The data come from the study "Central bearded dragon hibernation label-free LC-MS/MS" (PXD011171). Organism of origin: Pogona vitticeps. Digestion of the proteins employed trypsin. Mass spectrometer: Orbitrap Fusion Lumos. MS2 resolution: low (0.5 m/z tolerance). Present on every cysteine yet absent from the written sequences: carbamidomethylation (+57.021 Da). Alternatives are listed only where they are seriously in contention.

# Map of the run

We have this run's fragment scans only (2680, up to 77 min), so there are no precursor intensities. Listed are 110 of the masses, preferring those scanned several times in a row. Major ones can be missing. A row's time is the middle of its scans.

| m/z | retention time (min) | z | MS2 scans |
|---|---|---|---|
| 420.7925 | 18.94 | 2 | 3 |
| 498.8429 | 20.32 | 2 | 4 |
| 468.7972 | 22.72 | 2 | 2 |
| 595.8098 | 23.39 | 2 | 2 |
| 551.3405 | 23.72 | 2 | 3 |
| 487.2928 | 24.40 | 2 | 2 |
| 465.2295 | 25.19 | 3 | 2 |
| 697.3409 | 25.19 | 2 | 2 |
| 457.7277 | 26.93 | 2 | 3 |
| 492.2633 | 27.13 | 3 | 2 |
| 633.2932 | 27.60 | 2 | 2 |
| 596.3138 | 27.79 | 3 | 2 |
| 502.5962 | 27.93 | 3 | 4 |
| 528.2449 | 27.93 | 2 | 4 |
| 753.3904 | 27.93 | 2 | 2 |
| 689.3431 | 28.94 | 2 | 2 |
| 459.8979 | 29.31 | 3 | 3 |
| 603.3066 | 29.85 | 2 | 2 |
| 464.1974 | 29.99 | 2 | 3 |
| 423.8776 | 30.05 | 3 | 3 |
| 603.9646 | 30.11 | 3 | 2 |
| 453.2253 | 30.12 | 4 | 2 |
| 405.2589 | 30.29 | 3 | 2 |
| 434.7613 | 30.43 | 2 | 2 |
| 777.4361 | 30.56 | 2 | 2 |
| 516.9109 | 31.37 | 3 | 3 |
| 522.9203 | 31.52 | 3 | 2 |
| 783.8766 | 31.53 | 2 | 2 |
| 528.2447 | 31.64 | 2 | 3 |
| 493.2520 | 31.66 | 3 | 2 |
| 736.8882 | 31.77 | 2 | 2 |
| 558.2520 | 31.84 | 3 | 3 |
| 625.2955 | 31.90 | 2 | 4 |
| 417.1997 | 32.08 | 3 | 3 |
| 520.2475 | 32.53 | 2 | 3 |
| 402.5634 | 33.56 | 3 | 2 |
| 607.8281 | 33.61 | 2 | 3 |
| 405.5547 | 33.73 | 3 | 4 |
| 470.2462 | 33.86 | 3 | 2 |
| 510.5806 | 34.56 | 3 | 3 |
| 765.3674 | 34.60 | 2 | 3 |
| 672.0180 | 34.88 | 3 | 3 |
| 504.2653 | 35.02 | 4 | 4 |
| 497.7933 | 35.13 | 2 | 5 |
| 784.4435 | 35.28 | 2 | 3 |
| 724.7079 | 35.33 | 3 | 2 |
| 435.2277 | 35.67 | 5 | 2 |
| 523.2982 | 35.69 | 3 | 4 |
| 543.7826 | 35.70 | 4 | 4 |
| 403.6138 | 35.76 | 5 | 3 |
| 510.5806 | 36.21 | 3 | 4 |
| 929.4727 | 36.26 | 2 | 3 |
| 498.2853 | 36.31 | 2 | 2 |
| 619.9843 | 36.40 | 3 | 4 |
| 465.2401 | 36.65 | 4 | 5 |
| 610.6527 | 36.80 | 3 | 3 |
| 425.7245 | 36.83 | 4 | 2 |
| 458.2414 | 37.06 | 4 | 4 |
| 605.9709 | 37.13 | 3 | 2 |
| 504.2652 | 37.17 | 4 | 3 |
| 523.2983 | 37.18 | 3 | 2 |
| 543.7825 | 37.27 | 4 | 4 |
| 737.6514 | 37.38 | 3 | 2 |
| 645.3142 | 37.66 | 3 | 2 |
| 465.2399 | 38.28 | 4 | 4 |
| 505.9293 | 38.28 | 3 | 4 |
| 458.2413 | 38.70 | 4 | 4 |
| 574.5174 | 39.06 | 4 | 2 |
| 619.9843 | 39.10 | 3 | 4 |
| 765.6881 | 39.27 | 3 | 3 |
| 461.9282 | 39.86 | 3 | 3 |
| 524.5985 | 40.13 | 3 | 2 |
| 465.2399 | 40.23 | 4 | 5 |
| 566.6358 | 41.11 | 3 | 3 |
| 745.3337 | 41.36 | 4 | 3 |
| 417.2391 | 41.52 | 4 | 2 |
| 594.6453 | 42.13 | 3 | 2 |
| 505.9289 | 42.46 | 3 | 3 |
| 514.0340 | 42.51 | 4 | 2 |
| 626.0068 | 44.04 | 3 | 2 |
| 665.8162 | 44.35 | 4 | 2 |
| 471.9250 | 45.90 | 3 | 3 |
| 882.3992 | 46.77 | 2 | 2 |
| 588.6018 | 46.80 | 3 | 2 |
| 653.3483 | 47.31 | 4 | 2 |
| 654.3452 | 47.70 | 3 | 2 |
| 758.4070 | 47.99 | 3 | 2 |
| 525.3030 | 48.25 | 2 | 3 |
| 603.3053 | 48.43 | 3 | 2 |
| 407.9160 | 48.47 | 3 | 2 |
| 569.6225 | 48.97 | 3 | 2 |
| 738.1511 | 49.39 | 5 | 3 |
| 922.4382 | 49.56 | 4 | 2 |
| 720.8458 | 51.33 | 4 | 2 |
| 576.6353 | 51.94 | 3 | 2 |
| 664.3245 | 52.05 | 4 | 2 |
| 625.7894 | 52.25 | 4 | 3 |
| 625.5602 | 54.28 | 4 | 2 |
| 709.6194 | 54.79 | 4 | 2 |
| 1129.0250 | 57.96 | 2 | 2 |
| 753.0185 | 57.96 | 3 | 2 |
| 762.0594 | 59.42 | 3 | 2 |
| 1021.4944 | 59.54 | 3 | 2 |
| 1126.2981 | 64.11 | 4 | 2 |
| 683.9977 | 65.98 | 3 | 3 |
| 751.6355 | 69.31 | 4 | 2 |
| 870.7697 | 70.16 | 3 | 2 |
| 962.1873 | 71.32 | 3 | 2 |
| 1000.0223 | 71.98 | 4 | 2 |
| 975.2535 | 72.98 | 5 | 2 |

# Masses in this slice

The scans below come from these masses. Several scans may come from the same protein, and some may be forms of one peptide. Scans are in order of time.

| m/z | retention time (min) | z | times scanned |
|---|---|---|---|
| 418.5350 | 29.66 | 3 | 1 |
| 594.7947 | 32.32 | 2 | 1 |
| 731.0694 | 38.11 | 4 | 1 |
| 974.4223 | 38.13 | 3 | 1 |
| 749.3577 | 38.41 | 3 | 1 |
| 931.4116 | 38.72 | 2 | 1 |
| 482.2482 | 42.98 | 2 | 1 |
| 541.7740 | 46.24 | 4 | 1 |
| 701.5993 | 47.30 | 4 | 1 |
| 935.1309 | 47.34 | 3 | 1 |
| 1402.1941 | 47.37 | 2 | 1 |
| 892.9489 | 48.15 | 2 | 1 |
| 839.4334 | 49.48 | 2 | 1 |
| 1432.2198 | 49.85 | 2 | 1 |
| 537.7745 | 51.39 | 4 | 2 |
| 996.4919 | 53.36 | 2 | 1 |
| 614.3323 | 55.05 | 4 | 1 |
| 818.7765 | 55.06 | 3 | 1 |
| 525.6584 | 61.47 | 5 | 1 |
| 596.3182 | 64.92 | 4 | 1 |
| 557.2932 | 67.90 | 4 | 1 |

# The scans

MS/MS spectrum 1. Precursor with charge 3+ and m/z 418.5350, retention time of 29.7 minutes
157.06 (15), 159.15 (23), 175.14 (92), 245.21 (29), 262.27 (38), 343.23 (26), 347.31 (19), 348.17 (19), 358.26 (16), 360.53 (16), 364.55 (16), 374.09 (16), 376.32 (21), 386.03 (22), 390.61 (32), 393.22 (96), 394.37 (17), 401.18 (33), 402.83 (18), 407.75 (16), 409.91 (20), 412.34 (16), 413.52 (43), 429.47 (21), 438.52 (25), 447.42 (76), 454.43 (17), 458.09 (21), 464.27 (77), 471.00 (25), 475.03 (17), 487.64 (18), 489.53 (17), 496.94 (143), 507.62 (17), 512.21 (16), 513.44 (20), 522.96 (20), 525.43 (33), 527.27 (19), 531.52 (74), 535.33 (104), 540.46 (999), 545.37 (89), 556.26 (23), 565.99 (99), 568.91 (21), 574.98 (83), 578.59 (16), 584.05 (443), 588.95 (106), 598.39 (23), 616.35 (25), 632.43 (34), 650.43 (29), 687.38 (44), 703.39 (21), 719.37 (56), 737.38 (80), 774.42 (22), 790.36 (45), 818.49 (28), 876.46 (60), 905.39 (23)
Marked peaks:
393.22 → y3 +MSR
464.27 → y4 +A
535.33 → y5 +A
650.43 → y6 +D
737.38 → y7 +S
447.42 → y8++ +R
584.05 → y11++ +SSV
719.37 → b7
790.36 → b8 +A
245.21 → y2-NH3
876.46 → y8-NH3
574.98 → y11-H2O++
343.23 → b4-H2O
175.14 → y1 or b2
496.94 → y9++ or b10++
540.46 → y10++ or b11++
394.37 → y3 iso1
Leading candidate: SSSVRSDAAMSR
Conf.: 99%
From: Junctophilin (JPH1, A0A6J0TAR7)

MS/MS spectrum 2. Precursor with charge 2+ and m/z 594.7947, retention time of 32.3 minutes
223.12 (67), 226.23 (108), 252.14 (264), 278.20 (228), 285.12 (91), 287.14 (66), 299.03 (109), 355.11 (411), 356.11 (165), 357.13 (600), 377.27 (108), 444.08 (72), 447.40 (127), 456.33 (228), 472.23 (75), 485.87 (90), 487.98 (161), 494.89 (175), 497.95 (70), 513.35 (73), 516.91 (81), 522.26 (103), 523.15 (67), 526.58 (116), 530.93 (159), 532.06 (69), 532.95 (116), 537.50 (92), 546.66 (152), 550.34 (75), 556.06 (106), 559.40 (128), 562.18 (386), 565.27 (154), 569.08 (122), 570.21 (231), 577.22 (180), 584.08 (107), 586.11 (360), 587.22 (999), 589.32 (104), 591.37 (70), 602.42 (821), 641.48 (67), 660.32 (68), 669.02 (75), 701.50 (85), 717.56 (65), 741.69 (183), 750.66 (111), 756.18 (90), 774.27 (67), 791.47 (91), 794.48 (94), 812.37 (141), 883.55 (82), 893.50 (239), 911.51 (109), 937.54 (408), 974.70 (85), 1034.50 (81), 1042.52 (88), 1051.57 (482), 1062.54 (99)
Marked peaks:
278.20 → y2 +MK
377.27 → y3 +V
602.42 → y5 +PK
717.56 → y6 +D
937.54 → y8 +GY
1051.57 → y9 +N
526.58 → y9++
252.14 → b2 +HN
472.23 → b4 +GY
587.22 → b5 +D
812.37 → b7 +PK
911.51 → b8 +V
1042.52 → b9 +M
1034.50 → y9-NH3
570.21 → b5-NH3
794.48 → b7-H2O
893.50 → b8-H2O
586.11 → prec-H2O++
Leading candidate: HNGYDPKVMK
Conf.: 99%
From: Creatine kinase S-type, mitochondrial (CKMT2, A0A6J0TID5)

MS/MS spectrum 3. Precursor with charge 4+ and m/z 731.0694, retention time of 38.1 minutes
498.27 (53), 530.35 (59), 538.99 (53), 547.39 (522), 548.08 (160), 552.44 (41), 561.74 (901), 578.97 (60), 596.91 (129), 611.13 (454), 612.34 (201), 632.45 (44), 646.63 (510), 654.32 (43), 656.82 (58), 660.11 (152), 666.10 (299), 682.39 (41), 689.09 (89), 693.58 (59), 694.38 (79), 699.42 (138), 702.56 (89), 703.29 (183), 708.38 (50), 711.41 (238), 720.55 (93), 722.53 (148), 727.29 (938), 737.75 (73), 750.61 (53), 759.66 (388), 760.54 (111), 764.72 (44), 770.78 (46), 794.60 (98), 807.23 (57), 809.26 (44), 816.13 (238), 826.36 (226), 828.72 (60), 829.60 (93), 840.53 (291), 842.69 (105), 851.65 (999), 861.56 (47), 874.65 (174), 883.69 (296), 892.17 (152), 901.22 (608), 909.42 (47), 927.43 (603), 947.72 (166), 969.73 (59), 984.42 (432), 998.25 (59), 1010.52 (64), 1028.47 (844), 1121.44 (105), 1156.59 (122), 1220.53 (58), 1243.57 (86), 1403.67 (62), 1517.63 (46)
Marked peaks:
498.27 → y3 +CYR
711.41 → y5 +VN
840.53 → y6 +E
1028.47 → y8 +TS
1156.59 → y9 +K
578.97 → y9++
1243.57 → y10 +S
1403.67 → y11 +C
702.56 → y11++
1517.63 → y12 +N
759.66 → y12++
816.13 → y13++ +I
851.65 → y14++ +A
901.22 → y15++ +V
969.73 → y16++ +H
699.42 → y18+++ +TG
826.36 → b6
984.42 → b8 +TG
1121.44 → b9 +H
1220.53 → b10 +V
611.13 → b10++
703.29 → b12++ +AI
883.69 → b15++ +NCS
947.72 → b16++ +K
1010.52 → y8-H2O
842.69 → y14-H2O++
892.17 → y15-H2O++
874.65 → b15-H2O++
646.63 → b11++ or y16+++
666.10 → y17+++ or b17+++
927.43 → y7 or b7
Leading candidate: CYRCGETGHVAINCSKTSEVNCYR
Conf.: 99%
From: CCHC-type zinc finger nucleic acid binding protein (CNBP, A0A6J0UBS2)

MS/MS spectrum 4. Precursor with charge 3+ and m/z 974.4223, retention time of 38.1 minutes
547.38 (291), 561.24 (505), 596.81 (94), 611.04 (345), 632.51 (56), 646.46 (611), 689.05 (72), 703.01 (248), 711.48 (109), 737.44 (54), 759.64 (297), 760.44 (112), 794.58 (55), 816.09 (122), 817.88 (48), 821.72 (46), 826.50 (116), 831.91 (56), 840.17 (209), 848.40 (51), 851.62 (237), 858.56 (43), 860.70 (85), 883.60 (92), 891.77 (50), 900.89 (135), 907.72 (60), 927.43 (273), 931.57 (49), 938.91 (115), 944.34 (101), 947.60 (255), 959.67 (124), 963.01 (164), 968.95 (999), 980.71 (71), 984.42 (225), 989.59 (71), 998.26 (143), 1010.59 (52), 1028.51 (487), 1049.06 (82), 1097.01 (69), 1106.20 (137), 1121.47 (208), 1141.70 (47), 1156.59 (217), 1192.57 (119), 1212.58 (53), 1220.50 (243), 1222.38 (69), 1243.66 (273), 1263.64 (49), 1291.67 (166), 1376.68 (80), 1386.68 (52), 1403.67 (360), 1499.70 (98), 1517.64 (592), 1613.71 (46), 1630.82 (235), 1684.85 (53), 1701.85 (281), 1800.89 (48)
Same neutral mass as scan 3, in a different charge state and at about the same time. The peaks in common include scan 3's y8, y9, y10, y11, y12, y13++, y14++ and y15++.
Marked peaks:
711.48 → y5
1028.51 → y8 +TSE
1156.59 → y9 +K
1243.66 → y10 +S
1403.67 → y11 +C
1517.64 → y12 +N
1630.82 → y13 +I
816.09 → y13++
1701.85 → y14 +A
851.62 → y14++
1800.89 → y15 +V
900.89 → y15++
1141.70 → y20++
984.42 → b8
1121.47 → b9 +H
561.24 → b9++
1220.50 → b10 +V
611.04 → b10++
1291.67 → b11 +A
646.46 → b11++
703.01 → b12++ +I
840.17 → b14++ +NC
883.60 → b15++ +S
947.60 → b16++ +K
1106.20 → b19++ +TSE
1010.59 → y8-H2O
1499.70 → y12-H2O
1613.71 → y13-NH3
1684.85 → y14-NH3
1097.01 → b19-H2O++
1192.57 → a10
1263.64 → a11
759.64 → y12++ or b13++
927.43 → y7 or b7
998.26 → y17++ or b17++
Leading candidate: CYRCGETGHVAINCSKTSEVNCYR
Conf.: 99%
From: CCHC-type zinc finger nucleic acid binding protein (CNBP, A0A6J0UBS2)

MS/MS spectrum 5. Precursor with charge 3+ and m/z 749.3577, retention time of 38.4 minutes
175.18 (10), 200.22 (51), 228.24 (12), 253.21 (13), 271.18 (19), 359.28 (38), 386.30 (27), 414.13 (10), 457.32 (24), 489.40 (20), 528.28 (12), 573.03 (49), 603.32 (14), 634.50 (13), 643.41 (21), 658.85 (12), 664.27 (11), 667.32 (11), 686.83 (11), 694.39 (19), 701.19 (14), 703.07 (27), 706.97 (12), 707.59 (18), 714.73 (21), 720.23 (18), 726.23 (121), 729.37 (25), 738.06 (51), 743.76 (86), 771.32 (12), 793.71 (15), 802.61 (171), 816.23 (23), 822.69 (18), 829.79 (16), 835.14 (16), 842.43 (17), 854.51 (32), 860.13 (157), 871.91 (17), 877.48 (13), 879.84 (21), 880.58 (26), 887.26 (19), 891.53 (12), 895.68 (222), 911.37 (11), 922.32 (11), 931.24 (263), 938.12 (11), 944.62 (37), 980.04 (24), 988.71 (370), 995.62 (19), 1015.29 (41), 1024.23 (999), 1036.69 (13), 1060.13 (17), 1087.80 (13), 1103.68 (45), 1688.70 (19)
Marked peaks:
359.28 → y3 +IAR
703.07 → y12++
802.61 → y14++ +QA
860.13 → y15++ +D
895.68 → y16++ +A
931.24 → y17++ +A
988.71 → y18++ +D
1024.23 → y19++ +A
200.22 → b2 +AK
386.30 → b4 +AD
643.41 → b7 +AAD
944.62 → b18++
729.37 → y13-H2O++
1015.29 → y19-H2O++
743.76 → prec-H2O+++
Leading candidate: AKADAADQAAQSARQECDIAR
Conf.: 99%
From: Junctophilin (JPH1, A0A6J0TAR7)

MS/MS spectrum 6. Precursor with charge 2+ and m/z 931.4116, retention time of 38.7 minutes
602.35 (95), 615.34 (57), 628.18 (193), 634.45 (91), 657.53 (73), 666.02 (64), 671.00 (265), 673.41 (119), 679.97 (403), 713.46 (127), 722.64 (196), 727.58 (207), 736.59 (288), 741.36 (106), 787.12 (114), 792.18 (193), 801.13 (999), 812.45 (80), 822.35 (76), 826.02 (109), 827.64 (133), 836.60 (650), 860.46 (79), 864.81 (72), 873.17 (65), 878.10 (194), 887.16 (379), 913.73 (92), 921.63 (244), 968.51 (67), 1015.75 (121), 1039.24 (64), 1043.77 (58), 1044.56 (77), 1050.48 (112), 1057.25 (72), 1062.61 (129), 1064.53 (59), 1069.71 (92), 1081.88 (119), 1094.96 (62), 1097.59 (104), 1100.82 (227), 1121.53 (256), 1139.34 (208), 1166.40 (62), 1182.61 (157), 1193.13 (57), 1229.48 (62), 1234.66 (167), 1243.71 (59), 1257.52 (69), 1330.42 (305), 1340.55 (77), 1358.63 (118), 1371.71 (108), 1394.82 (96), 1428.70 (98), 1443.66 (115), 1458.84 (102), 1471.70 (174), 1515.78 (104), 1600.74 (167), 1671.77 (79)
Marked peaks:
1050.48 → y9
1121.53 → y10 +A
1234.66 → y11 +L
1371.71 → y12 +H
1428.70 → y13 +G
1515.78 → y14 +S
628.18 → b6
741.36 → b7 +L
812.45 → b8 +A
968.51 → b9 +R
1097.59 → b10 +E
1257.52 → b11 +C
1358.63 → b12 +T
679.97 → b12++
1471.70 → b13 +I
736.59 → b13++
1600.74 → b14 +E
801.13 → b14++
1671.77 → b15 +A
836.60 → b15++
887.16 → b16++ +T
1340.55 → b12-H2O
1229.48 → a11
1443.66 → a13
Leading candidate: CGESGHLARECTIEATA
Conf.: 99%
From: CCHC-type zinc finger nucleic acid binding protein (CNBP, A0A6J0UBS2)

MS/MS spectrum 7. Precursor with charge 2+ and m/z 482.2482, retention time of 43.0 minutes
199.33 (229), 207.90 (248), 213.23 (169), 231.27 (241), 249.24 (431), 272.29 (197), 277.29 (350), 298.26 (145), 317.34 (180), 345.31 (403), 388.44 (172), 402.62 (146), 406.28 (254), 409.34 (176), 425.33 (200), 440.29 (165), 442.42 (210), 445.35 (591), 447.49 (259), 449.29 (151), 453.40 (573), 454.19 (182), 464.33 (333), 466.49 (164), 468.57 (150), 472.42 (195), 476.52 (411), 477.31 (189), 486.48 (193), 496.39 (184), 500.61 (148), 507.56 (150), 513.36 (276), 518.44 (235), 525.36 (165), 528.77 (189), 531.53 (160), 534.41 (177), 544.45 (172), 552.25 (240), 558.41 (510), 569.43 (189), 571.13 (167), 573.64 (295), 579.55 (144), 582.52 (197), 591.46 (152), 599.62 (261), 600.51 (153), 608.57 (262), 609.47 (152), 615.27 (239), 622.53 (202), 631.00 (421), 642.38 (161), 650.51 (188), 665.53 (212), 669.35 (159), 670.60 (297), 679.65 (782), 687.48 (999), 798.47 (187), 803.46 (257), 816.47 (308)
Marked peaks: none made
Leading candidate: no peptide assigned

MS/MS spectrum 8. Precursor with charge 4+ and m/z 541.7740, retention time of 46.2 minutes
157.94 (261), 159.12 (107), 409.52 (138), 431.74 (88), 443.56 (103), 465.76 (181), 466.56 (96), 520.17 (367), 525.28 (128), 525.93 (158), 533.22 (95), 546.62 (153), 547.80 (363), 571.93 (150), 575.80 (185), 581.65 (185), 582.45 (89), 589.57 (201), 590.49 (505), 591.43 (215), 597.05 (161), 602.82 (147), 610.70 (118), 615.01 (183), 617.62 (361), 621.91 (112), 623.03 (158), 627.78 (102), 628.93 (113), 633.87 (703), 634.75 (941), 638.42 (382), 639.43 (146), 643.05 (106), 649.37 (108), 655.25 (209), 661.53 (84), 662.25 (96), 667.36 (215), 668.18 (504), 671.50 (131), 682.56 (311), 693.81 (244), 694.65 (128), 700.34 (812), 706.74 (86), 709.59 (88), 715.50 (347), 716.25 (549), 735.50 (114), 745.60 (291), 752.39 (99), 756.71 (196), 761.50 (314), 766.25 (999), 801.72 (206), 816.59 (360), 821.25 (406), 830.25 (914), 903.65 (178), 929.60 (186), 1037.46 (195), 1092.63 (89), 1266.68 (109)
Marked peaks:
546.62 → y4
617.62 → y5 +A
745.60 → y6 +K
816.59 → y7 +A
929.60 → y8 +L
1092.63 → y9 +Y
590.49 → y10++ +S
1266.68 → y11 +S
633.87 → y11++
715.50 → y12++ +Y
766.25 → y13++ +T
830.25 → y15++ +GA
903.65 → y16++ +M(+15.99)
735.50 → b8
581.65 → y10-H2O++
Leading candidate: ALSSM(+15.99)GATYSSYLAKADQKR
Conf.: 99%
From: Troponin T, fast skeletal muscle (TNNT3, A0ABM5FL80)

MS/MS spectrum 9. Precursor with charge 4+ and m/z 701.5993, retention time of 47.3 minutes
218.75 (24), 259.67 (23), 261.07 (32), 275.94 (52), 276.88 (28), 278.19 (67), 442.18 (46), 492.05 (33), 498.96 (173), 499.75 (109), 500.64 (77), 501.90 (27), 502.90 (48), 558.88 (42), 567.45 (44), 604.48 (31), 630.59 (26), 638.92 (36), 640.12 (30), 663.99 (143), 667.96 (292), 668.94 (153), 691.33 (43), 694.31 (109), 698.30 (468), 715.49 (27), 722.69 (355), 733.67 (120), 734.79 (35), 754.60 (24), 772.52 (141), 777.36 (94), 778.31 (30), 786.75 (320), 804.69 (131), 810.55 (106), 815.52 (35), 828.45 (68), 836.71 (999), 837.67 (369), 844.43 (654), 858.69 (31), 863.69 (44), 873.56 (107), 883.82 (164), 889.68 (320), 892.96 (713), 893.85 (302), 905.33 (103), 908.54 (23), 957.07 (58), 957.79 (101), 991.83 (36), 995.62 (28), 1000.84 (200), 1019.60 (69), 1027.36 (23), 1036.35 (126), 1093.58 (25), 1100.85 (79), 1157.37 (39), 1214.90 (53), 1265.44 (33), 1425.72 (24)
Marked peaks:
995.62 → y8
836.71 → y14++
892.96 → y15++ +I
957.07 → y16++ +K
1000.84 → y17++ +S
1036.35 → y18++ +A
1100.85 → y19++ +E
1157.37 → y20++ +L
1214.90 → y21++ +D
810.55 → y21+++
1265.44 → y22++ +T
889.68 → y23+++ +H
604.48 → b5
1019.60 → b9
905.33 → b16++
694.31 → b18+++ +DR
1093.58 → y9-NH3
1425.72 → y12-NH3
873.56 → b8-H2O
777.36 → y13-NH3++ or y13-H2O++
Leading candidate: HHTDLEASKITQGQFDDRYVLSSR
Conf.: 98%
From: Creatine kinase S-type, mitochondrial (CKMT2, A0A6J0TID5)

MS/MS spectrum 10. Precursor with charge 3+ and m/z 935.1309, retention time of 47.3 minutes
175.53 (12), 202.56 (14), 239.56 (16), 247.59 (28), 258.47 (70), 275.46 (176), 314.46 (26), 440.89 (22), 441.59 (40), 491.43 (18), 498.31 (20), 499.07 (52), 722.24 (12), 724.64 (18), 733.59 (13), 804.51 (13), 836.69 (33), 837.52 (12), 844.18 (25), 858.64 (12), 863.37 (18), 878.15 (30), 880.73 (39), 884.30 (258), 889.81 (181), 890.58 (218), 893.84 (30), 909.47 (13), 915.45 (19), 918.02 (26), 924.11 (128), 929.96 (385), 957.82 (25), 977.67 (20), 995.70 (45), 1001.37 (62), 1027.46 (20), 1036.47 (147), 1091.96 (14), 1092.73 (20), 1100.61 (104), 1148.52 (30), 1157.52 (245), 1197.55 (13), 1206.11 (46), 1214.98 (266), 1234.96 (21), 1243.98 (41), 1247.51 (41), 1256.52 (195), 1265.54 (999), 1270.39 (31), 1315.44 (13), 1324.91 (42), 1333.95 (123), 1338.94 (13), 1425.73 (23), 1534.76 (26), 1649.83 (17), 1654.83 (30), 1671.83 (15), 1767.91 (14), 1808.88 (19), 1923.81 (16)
The same neutral mass as scan 9, in a different charge state and at about the same time. The peaks in common include that scan's y8, y14++, y18++, y19++, y20++, y21++, y22++ and y23+++.
Marked peaks:
880.73 → y7
440.89 → y7++
995.70 → y8 +D
498.31 → y8++
836.69 → y14++
1036.47 → y18++
1100.61 → y19++ +E
1157.52 → y20++ +L
1214.98 → y21++ +D
1265.54 → y22++ +T
844.18 → y22+++
1333.95 → y23++ +H
889.81 → y23+++
275.46 → b2 +HH
804.51 → b7
1256.52 → y22-H2O++
1324.91 → y23-H2O++
Leading candidate: HHTDLEASKITQGQFDDRYVLSSR
Conf.: 99%
From: Creatine kinase S-type, mitochondrial (CKMT2, A0A6J0TID5)

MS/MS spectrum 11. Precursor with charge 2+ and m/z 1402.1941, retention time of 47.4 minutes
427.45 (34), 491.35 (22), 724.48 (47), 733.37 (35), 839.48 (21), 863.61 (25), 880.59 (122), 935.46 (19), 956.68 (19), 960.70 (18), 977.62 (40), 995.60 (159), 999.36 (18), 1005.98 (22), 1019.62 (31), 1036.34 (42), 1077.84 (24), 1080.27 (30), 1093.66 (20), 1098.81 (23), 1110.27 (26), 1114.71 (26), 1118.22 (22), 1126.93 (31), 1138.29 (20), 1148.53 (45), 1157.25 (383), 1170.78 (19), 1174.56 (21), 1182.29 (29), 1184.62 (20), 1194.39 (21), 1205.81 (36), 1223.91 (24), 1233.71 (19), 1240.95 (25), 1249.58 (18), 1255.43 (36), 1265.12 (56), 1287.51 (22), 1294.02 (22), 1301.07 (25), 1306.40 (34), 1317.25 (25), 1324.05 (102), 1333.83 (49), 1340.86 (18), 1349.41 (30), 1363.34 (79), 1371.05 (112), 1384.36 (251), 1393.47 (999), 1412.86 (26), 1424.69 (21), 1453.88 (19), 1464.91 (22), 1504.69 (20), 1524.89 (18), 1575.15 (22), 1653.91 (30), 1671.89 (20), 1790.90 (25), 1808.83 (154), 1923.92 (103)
The same neutral mass as scan 10, in a different charge state and at about the same time. Recurring here: that scan's y7, y8, y18++, y20++ and y22++.
Marked peaks:
724.48 → y6
880.59 → y7 +R
995.60 → y8 +D
1671.89 → y14
1036.34 → y18++
1157.25 → y20++ +LE
1265.12 → y22++ +TD
491.35 → b4
733.37 → b6 +LE
1019.62 → b9 +ASK
1233.71 → b11 +IT
1808.83 → b16
1923.92 → b17 +D
977.62 → y8-H2O
1093.66 → y9-NH3
1424.69 → y12-H2O
1653.91 → y14-H2O
1114.71 → b10-H2O
1790.90 → b16-H2O
1393.47 → prec-H2O++
Leading candidate: HHTDLEASKITQGQFDDRYVLSSR
Conf.: 99%
From: Creatine kinase S-type, mitochondrial (CKMT2, A0A6J0TID5)

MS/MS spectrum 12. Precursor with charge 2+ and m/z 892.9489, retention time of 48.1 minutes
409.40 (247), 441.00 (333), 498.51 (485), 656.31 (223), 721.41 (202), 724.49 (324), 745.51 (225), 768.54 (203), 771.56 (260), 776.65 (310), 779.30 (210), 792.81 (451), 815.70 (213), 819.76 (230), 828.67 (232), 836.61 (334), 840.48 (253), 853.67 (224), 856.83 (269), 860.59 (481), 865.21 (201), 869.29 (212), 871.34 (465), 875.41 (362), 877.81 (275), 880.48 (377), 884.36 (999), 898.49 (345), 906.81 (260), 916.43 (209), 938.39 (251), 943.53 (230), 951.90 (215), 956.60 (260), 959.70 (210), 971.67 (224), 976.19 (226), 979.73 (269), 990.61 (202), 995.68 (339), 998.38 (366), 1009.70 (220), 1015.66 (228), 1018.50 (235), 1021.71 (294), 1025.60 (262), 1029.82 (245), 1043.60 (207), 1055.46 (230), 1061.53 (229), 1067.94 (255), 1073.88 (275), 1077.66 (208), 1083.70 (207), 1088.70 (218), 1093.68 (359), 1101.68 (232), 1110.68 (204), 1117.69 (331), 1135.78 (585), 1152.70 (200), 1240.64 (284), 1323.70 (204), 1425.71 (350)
Relative to scan 10, the neutral mass is about 1018.49 Da lighter. Shared peaks include scan 10's y7, y7++, y8, y8++ and y14++.
Marked peaks:
724.49 → y6
880.48 → y7 +R
441.00 → y7++
995.68 → y8 +D
498.51 → y8++
1110.68 → y9 +D
836.61 → y14++
1061.53 → b9
1323.70 → b11 +YV
1240.64 → y10-NH3
1043.60 → b9-H2O
884.36 → prec-H2O++
Leading candidate: ITQGQFDDRYVLSSR
Conf.: 99%
From: Creatine kinase S-type, mitochondrial (CKMT2, A0A6J0TID5)

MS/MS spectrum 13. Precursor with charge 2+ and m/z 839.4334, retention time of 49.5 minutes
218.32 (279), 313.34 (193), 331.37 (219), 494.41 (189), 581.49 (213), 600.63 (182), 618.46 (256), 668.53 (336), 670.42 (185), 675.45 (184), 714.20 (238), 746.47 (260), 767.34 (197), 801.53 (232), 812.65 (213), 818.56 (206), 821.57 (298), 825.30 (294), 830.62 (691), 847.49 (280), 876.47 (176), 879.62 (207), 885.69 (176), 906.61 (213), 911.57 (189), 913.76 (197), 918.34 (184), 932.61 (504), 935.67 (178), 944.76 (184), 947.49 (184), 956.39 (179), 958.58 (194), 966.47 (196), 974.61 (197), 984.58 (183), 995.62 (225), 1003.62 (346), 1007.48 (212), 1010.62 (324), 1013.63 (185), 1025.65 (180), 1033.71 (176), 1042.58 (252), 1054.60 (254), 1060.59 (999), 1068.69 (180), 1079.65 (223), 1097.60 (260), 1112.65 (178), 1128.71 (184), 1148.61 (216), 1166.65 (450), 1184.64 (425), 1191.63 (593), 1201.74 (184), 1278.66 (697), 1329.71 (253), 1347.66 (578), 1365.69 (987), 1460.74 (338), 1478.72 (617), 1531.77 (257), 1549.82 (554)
Marked peaks:
218.32 → y2 +AK
331.37 → y3 +L
494.41 → y4 +Y
581.49 → y5 +S
668.53 → y6 +S
932.61 → y8 +TY
1003.62 → y9 +A
1060.59 → y10 +G
1191.63 → y11 +M
1278.66 → y12 +S
1365.69 → y13 +S
1478.72 → y14 +L
1549.82 → y15 +A
313.34 → b3 +KAL
618.46 → b6 +SSM
675.45 → b7 +G
746.47 → b8 +A
847.49 → b9 +T
1010.62 → b10 +Y
1097.60 → b11 +S
1184.64 → b12 +S
1347.66 → b13 +Y
1460.74 → b14 +L
1531.77 → b15 +A
1042.58 → y10-H2O
1079.65 → b11-H2O
1166.65 → b12-H2O
1329.71 → b13-H2O
830.62 → prec-H2O++
Leading candidate: KALSSMGATYSSYLAK
Conf.: 99%
From: Troponin T, fast skeletal muscle (TNNT3, A0ABM5FL80)

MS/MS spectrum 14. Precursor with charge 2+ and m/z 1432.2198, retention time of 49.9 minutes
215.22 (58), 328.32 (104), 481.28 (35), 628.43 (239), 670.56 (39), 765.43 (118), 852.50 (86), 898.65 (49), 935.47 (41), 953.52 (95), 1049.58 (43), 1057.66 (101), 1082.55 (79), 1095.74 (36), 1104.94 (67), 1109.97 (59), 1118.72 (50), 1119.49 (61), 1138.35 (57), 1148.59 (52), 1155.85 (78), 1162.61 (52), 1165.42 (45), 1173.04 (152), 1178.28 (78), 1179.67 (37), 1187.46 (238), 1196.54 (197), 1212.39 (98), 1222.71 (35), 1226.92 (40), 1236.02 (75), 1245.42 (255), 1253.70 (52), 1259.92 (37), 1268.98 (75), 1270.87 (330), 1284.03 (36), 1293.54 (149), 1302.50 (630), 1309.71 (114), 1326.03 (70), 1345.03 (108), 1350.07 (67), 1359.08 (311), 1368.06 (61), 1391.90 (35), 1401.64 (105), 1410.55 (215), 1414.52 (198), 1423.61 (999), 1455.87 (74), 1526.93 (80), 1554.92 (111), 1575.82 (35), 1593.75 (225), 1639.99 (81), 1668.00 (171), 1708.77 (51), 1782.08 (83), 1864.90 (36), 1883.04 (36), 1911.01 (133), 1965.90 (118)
Marked peaks:
628.43 → y5
765.43 → y6 +H
852.50 → y7 +S
953.52 → y8 +T
1082.55 → y9 +E
1196.54 → y10 +N
1309.71 → y11 +I
1593.75 → y14 +GQV
1708.77 → y15 +D
1864.90 → y16 +R
1965.90 → y17 +T
1212.39 → y21++
1268.98 → y22++ +I
215.22 → b2 +TL
328.32 → b3 +L
670.56 → b6 +IKT
898.65 → b8 +VE
1155.85 → b10 +TR
1270.87 → b11 +D
1455.87 → b13 +GQ
1554.92 → b14 +V
1668.00 → b15 +I
1782.08 → b16 +N
1911.01 → b17 +E
1118.72 → b20++ +TSH
1187.46 → b21++ +H
1302.50 → b23++ +DD
1359.08 → b24++ +L
935.47 → y8-H2O
1179.67 → y10-NH3
1575.82 → y14-H2O
1253.70 → b11-NH3
1526.93 → a14
1639.99 → a15
1883.04 → a17
1423.61 → prec-H2O++
Leading candidate: TLLIKTVETRDGQVINETSHHDDLE
Conf.: 99%
From: Vimentin (VIM, A0A6J0UNM8)

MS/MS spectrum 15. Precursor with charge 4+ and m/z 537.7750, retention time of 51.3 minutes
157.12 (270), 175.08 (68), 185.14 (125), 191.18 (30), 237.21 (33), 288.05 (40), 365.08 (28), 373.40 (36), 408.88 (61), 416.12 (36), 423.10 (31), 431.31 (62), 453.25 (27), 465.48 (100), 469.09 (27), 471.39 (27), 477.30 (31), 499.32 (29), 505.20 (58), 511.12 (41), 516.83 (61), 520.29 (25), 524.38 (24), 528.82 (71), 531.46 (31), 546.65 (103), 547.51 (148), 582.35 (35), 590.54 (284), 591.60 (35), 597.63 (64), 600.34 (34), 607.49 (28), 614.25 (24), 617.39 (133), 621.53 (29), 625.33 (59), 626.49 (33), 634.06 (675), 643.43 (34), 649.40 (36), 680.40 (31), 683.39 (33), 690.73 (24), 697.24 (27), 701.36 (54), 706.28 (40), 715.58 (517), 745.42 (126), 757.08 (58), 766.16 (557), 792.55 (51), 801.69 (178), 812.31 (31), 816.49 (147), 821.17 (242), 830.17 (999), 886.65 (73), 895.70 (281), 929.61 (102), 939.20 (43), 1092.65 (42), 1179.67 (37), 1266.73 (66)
Compared with scan 8, the neutral mass is about 16.00 Da lighter. The peaks in common include scan 8's y8, y9, y10++, y11, y11++, y12++, y13++ and y15++. Shifted by that mass, divided by the ion's charge: scan 8's y16++ to 895.70.
Marked peaks:
175.08 → y1 +R
431.31 → y3 +QK
617.39 → y5 +AD
745.42 → y6 +K
373.40 → y6++
816.49 → y7 +A
408.88 → y7++
929.61 → y8 +L
465.48 → y8++
1092.65 → y9 +Y
546.65 → y9++
1179.67 → y10 +S
590.54 → y10++
1266.73 → y11 +S
634.06 → y11++
715.58 → y12++ +Y
766.16 → y13++ +T
801.69 → y14++ +A
830.17 → y15++ +G
895.70 → y16++ +M
939.20 → y17++ +S
185.14 → b2 +AL
821.17 → y15-H2O++
701.36 → b8-H2O
157.12 → y1-H2O or a2
Leading candidate: ALSSMGATYSSYLAKADQKR
Conf.: 99%
From: Troponin T, fast skeletal muscle (TNNT3, A0ABM5FL80)

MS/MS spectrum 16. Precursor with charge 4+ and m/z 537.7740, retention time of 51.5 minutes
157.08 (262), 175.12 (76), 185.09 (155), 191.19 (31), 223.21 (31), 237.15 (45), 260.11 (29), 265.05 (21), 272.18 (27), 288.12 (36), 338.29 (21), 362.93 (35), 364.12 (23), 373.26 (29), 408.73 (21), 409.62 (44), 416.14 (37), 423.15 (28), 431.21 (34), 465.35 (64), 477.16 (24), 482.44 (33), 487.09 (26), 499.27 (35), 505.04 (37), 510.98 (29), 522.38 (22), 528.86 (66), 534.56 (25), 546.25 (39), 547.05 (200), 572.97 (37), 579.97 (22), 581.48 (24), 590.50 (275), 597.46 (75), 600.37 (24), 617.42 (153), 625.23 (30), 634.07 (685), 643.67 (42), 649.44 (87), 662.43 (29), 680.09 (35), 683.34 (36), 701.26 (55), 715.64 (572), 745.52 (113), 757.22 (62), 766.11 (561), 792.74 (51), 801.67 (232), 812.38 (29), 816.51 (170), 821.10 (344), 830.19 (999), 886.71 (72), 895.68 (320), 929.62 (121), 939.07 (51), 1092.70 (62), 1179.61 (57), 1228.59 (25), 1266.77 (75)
Same precursor as scan 15 and at about the same time. Shared peaks include that scan's y11, y11++, y12++, y13++, y14++, y15++, y16++ and y17++.
Marked peaks:
175.12 → y1 +R
546.25 → y4 +DQK
617.42 → y5 +A
745.52 → y6 +K
373.26 → y6++
816.51 → y7 +A
929.62 → y8 +L
465.35 → y8++
1092.70 → y9 +Y
547.05 → y9++
1179.61 → y10 +S
590.50 → y10++
1266.77 → y11 +S
634.07 → y11++
715.64 → y12++ +Y
766.11 → y13++ +T
801.67 → y14++ +A
830.19 → y15++ +G
895.68 → y16++ +M
939.07 → y17++ +S
185.09 → b2 +AL
272.18 → b3 +S
821.10 → y15-H2O++
649.44 → y18-H2O+++
157.08 → a2 or y1-H2O
Leading candidate: ALSSMGATYSSYLAKADQKR
Conf.: 99%
From: Troponin T, fast skeletal muscle (TNNT3, A0ABM5FL80)

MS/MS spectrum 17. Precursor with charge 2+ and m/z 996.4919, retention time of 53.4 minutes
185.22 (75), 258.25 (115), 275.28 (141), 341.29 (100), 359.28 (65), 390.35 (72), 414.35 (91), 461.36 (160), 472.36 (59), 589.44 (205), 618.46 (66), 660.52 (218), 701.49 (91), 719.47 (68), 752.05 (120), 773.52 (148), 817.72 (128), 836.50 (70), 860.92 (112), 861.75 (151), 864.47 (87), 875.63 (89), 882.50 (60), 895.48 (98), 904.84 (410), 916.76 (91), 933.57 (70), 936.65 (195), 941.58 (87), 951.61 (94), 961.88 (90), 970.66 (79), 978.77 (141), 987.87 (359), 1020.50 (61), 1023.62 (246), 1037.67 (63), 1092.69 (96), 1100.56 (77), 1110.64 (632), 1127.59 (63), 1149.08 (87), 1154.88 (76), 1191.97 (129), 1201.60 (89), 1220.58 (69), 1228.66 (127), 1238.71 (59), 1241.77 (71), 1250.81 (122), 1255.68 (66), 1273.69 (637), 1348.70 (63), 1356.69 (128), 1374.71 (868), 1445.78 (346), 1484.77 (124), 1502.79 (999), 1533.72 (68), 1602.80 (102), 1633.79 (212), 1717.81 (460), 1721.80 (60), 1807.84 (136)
Against scan 16, this peptide measures about 156.10 Da lighter. Recurring here: that scan's b2. Shifted by that mass: scan 16's y4 to 390.35 (y3 here), y5 to 461.36 (y4 here), y6 to 589.44 (y5 here), y7 to 660.52 (y6 here), y8 to 773.52 (y7 here).
Marked peaks:
275.28 → y2 +QK
390.35 → y3 +D
461.36 → y4 +A
589.44 → y5 +K
660.52 → y6 +A
773.52 → y7 +L
936.65 → y8 +Y
1023.62 → y9 +S
1110.64 → y10 +S
1273.69 → y11 +Y
1374.71 → y12 +T
1445.78 → y13 +A
1502.79 → y14 +G
752.05 → y14++
1633.79 → y15 +M
817.72 → y15++
860.92 → y16++ +S
1807.84 → y17 +S
904.84 → y17++
185.22 → b2 +AL
359.28 → b4 +SS
618.46 → b7 +MGA
719.47 → b8 +T
882.50 → b9 +Y
1602.80 → b16
1717.81 → b17 +D
258.25 → y2-NH3
1092.69 → y10-H2O
1255.68 → y11-H2O
1356.69 → y12-H2O
1484.77 → y14-H2O
895.48 → y17-H2O++
341.29 → b4-H2O
472.36 → b5-H2O
701.49 → b8-H2O
864.47 → b9-H2O
1201.60 → b12-H2O
987.87 → prec-H2O++
Leading candidate: ALSSMGATYSSYLAKADQK
Conf.: 99%
From: Troponin T, fast skeletal muscle (TNNT3, A0ABM5FL80)

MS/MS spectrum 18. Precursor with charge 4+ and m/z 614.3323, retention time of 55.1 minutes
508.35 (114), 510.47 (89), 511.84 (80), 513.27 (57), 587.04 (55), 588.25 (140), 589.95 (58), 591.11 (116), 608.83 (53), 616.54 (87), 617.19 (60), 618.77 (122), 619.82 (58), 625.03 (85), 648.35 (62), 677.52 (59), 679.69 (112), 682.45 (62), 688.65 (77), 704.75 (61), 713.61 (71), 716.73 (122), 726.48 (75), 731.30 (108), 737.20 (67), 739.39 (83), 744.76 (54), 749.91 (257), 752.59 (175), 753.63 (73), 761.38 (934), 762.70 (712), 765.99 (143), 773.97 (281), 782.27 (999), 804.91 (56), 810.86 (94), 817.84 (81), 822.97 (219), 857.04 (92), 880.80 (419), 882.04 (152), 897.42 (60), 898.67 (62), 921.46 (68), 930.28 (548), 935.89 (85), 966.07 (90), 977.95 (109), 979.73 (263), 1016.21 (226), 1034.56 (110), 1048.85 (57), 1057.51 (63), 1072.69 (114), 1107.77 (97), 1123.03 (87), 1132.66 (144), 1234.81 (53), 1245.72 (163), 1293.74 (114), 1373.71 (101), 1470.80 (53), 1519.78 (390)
Marked peaks:
618.77 → y5
880.80 → y7 +DF
979.73 → y8 +V
1107.77 → y9 +K
1293.74 → y11 +GE
1519.78 → y13 +PE
1123.03 → y20++
822.97 → b8
935.89 → b9 +I
804.91 → b8-H2O
619.82 → y5 iso1
Leading candidate: IPTLTAPKIPEGEKVDFDDIQK
Conf.: 90%
From: Troponin T, fast skeletal muscle (TNNT3, A0ABM5FL80)

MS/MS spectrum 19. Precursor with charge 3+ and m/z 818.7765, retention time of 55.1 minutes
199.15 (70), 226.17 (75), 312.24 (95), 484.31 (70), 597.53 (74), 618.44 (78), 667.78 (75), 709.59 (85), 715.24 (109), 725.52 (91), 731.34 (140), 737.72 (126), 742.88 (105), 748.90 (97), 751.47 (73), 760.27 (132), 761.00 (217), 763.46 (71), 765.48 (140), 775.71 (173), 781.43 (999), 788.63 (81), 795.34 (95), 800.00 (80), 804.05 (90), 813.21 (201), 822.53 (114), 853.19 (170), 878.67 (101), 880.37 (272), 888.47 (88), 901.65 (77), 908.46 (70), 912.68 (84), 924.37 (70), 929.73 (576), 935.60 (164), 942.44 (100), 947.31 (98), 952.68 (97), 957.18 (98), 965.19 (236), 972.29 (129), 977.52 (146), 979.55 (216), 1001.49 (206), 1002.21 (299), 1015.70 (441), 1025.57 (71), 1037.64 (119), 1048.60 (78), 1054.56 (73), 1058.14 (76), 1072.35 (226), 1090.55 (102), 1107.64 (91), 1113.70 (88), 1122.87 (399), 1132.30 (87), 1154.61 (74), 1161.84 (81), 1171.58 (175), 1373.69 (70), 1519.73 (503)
The same neutral mass as scan 18, in a different charge state and at about the same time. The peaks in common include scan 18's b8, b9, y5, y7, y8, y9, y13 and y20++.
Marked peaks:
618.44 → y5
765.48 → y6 +F
880.37 → y7 +D
979.55 → y8 +V
1107.64 → y9 +K
1519.73 → y13
760.27 → y13++
929.73 → y16++ +PKI
965.19 → y17++ +A
1015.70 → y18++ +T
1072.35 → y19++ +L
715.24 → y19+++
1122.87 → y20++ +T
748.90 → y20+++
1171.58 → y21++ +P
781.43 → y21+++
312.24 → b3 +IPT
597.53 → b6 +LTA
822.53 → b8 +PK
935.60 → b9 +I
1161.84 → b11 +PE
1154.61 → b21++
751.47 → y13-H2O++
1113.70 → y20-H2O++
1090.55 → b20++ or y9-NH3
Leading candidate: IPTLTAPKIPEGEKVDFDDIQK
Conf.: 99%
From: Troponin T, fast skeletal muscle (TNNT3, A0ABM5FL80)

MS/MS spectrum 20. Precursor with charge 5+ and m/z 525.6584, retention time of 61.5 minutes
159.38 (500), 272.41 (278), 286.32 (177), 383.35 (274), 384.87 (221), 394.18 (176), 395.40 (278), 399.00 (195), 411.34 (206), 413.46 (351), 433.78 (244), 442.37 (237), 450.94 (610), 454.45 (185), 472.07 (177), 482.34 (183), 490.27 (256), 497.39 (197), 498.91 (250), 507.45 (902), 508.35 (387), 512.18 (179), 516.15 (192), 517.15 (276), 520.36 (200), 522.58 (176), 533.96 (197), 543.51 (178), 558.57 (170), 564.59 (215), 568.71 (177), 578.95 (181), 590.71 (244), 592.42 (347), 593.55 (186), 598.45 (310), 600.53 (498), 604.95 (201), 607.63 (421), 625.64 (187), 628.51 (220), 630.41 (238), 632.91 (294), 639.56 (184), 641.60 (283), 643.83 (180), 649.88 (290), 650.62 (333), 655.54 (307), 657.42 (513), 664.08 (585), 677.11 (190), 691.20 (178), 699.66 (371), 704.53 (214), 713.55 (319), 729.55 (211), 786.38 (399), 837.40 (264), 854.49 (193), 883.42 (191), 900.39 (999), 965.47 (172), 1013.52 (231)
Marked peaks:
657.42 → y5
786.38 → y6 +E
900.39 → y7 +N
450.94 → y7++
1013.52 → y8 +I
507.45 → y8++
600.53 → y9++ +W
649.88 → y10++ +V
837.40 → b7
965.47 → b8 +K
533.96 → b9++ +T
607.63 → b10++ +F
664.08 → b11++ +L
713.55 → b12++ +V
883.42 → y7-NH3
598.45 → b10-H2O++
704.53 → b12-H2O++
Leading candidate: GIWHNNDKTFLVWINEEDHTR
Conf.: 99%
From: Creatine kinase S-type, mitochondrial (CKMT2, A0A6J0TID5)

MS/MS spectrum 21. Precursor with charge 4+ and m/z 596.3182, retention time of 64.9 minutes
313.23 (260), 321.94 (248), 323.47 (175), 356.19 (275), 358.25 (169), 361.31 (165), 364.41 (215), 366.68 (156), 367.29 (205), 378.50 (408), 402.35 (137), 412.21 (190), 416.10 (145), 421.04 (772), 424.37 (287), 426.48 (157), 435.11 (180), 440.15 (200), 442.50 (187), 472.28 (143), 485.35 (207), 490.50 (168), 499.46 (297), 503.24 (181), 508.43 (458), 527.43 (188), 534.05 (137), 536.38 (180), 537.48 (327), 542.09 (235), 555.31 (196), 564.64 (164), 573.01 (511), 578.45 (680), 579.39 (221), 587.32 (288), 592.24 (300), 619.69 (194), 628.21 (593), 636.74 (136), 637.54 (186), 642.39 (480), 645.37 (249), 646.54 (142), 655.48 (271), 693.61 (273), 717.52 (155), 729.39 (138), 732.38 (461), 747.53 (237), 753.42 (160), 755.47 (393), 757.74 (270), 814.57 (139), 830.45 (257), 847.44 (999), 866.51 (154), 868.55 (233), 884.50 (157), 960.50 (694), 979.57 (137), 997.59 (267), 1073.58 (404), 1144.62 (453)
Marked peaks:
361.31 → y3 +EGR
508.43 → y4 +F
645.37 → y5 +H
732.38 → y6 +S
366.68 → y6++
847.44 → y7 +D
424.37 → y7++
960.50 → y8 +I
1073.58 → y9 +L
537.48 → y9++
1144.62 → y10 +A
573.01 → y10++
693.61 → y12++ +LQ
814.57 → y14++ +IE
527.43 → b4
642.39 → b5 +D
321.94 → b5++
755.47 → b6 +L
378.50 → b6++
868.55 → b7 +I
997.59 → b8 +E
499.46 → b8++
655.48 → b11++ +LQA
979.57 → b8-H2O
Leading candidate: RQNKDLIELQALIDSHFEGR
Conf.: 99%
From: Troponin T, fast skeletal muscle (TNNT3, A0ABM5FL80)

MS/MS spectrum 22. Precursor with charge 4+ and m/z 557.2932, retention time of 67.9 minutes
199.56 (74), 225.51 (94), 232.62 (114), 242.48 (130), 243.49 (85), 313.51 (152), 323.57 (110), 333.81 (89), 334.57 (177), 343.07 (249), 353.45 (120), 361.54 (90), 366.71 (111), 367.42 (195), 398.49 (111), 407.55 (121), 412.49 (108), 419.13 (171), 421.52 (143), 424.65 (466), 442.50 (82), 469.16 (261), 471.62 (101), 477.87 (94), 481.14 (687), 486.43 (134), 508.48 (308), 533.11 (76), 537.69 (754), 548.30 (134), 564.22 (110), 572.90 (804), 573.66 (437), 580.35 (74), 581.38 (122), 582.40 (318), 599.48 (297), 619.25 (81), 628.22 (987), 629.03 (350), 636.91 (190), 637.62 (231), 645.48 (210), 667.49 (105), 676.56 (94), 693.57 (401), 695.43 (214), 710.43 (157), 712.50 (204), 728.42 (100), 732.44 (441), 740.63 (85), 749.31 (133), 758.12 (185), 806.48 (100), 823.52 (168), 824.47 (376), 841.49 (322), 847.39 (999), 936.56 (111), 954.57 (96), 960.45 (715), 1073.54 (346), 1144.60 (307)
Against scan 21, this peptide measures about 156.10 Da lighter. Recurring here: that scan's y6++, y7, y8, y9, y9++, y10, y10++ and y12++. Shifted by that mass, divided by the ion's charge: that scan's b5 to 486.43 (b4 here), b6 to 599.48 (b5 here), b7 to 712.50 (b6 here), b8 to 841.49 (b7 here), b8++ to 421.52 (b7++ here).
Marked peaks:
508.48 → y4
645.48 → y5 +H
732.44 → y6 +S
366.71 → y6++
847.39 → y7 +D
960.45 → y8 +I
481.14 → y8++
1073.54 → y9 +L
537.69 → y9++
1144.60 → y10 +A
572.90 → y10++
636.91 → y11++ +Q
693.57 → y12++ +L
758.12 → y13++ +E
486.43 → b4
599.48 → b5 +L
712.50 → b6 +I
841.49 → b7 +E
421.52 → b7++
954.57 → b8 +L
477.87 → b8++
582.40 → b5-NH3
695.43 → b6-NH3
823.52 → b7-H2O
824.47 → b7-NH3
936.56 → b8-H2O
533.11 → b9-H2O++
581.38 → b5-H2O or y15+++
Leading candidate: QNKDLIELQALIDSHFEGR
Conf.: 99%
From: Troponin T, fast skeletal muscle (TNNT3, A0ABM5FL80)

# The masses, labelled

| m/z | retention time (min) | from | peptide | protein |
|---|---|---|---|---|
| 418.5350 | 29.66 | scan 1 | SSSVRSDAAMSR | JPH1 |
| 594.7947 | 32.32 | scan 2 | HNGYDPKVMK | CKMT2 |
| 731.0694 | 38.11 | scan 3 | CYRCGETGHVAINCSKTSEVNCYR | CNBP |
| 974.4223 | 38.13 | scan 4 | CYRCGETGHVAINCSKTSEVNCYR | CNBP |
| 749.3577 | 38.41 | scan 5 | AKADAADQAAQSARQECDIAR | JPH1 |
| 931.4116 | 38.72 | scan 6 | CGESGHLARECTIEATA | CNBP |
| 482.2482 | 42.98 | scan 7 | unassigned | - |
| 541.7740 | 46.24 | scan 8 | ALSSM(+15.99)GATYSSYLAKADQKR | TNNT3 |
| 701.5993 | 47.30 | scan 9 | HHTDLEASKITQGQFDDRYVLSSR | CKMT2 |
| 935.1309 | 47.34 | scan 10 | HHTDLEASKITQGQFDDRYVLSSR | CKMT2 |
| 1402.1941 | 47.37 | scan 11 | HHTDLEASKITQGQFDDRYVLSSR | CKMT2 |
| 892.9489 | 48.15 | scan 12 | ITQGQFDDRYVLSSR | CKMT2 |
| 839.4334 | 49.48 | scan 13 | KALSSMGATYSSYLAK | TNNT3 |
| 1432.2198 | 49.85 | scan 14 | TLLIKTVETRDGQVINETSHHDDLE | VIM |
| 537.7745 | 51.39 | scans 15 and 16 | ALSSMGATYSSYLAKADQKR | TNNT3 |
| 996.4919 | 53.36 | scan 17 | ALSSMGATYSSYLAKADQK | TNNT3 |
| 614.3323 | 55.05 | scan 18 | IPTLTAPKIPEGEKVDFDDIQK | TNNT3 |
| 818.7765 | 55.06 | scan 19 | IPTLTAPKIPEGEKVDFDDIQK | TNNT3 |
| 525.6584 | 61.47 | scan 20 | GIWHNNDKTFLVWINEEDHTR | CKMT2 |
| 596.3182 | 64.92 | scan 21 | RQNKDLIELQALIDSHFEGR | TNNT3 |
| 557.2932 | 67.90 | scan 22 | QNKDLIELQALIDSHFEGR | TNNT3 |

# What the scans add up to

- Scans 1 and 5: 2 peptides of Junctophilin (JPH1, A0A6J0TAR7). These scans cover residues 236-247 and 386-406 of its 657 residues.
- Scans 2, 9, 10, 11, 12 and 20: 4 peptides of Creatine kinase S-type, mitochondrial (CKMT2, A0A6J0TID5). These scans cover residues 131-164 and 250-270 of its 419 residues.
- Scans 3, 4 and 6: 2 peptides of CCHC-type zinc finger nucleic acid binding protein (CNBP, A0A6J0UBS2). These scans cover residues 131-171 of its 171 residues.
- Scans 8, 13, 15, 16, 17, 18, 19, 21 and 22: 6 peptides of Troponin T, fast skeletal muscle (TNNT3, A0ABM5FL80). These scans cover residues 23-44, 46-65 and 128-148 of its 239 residues.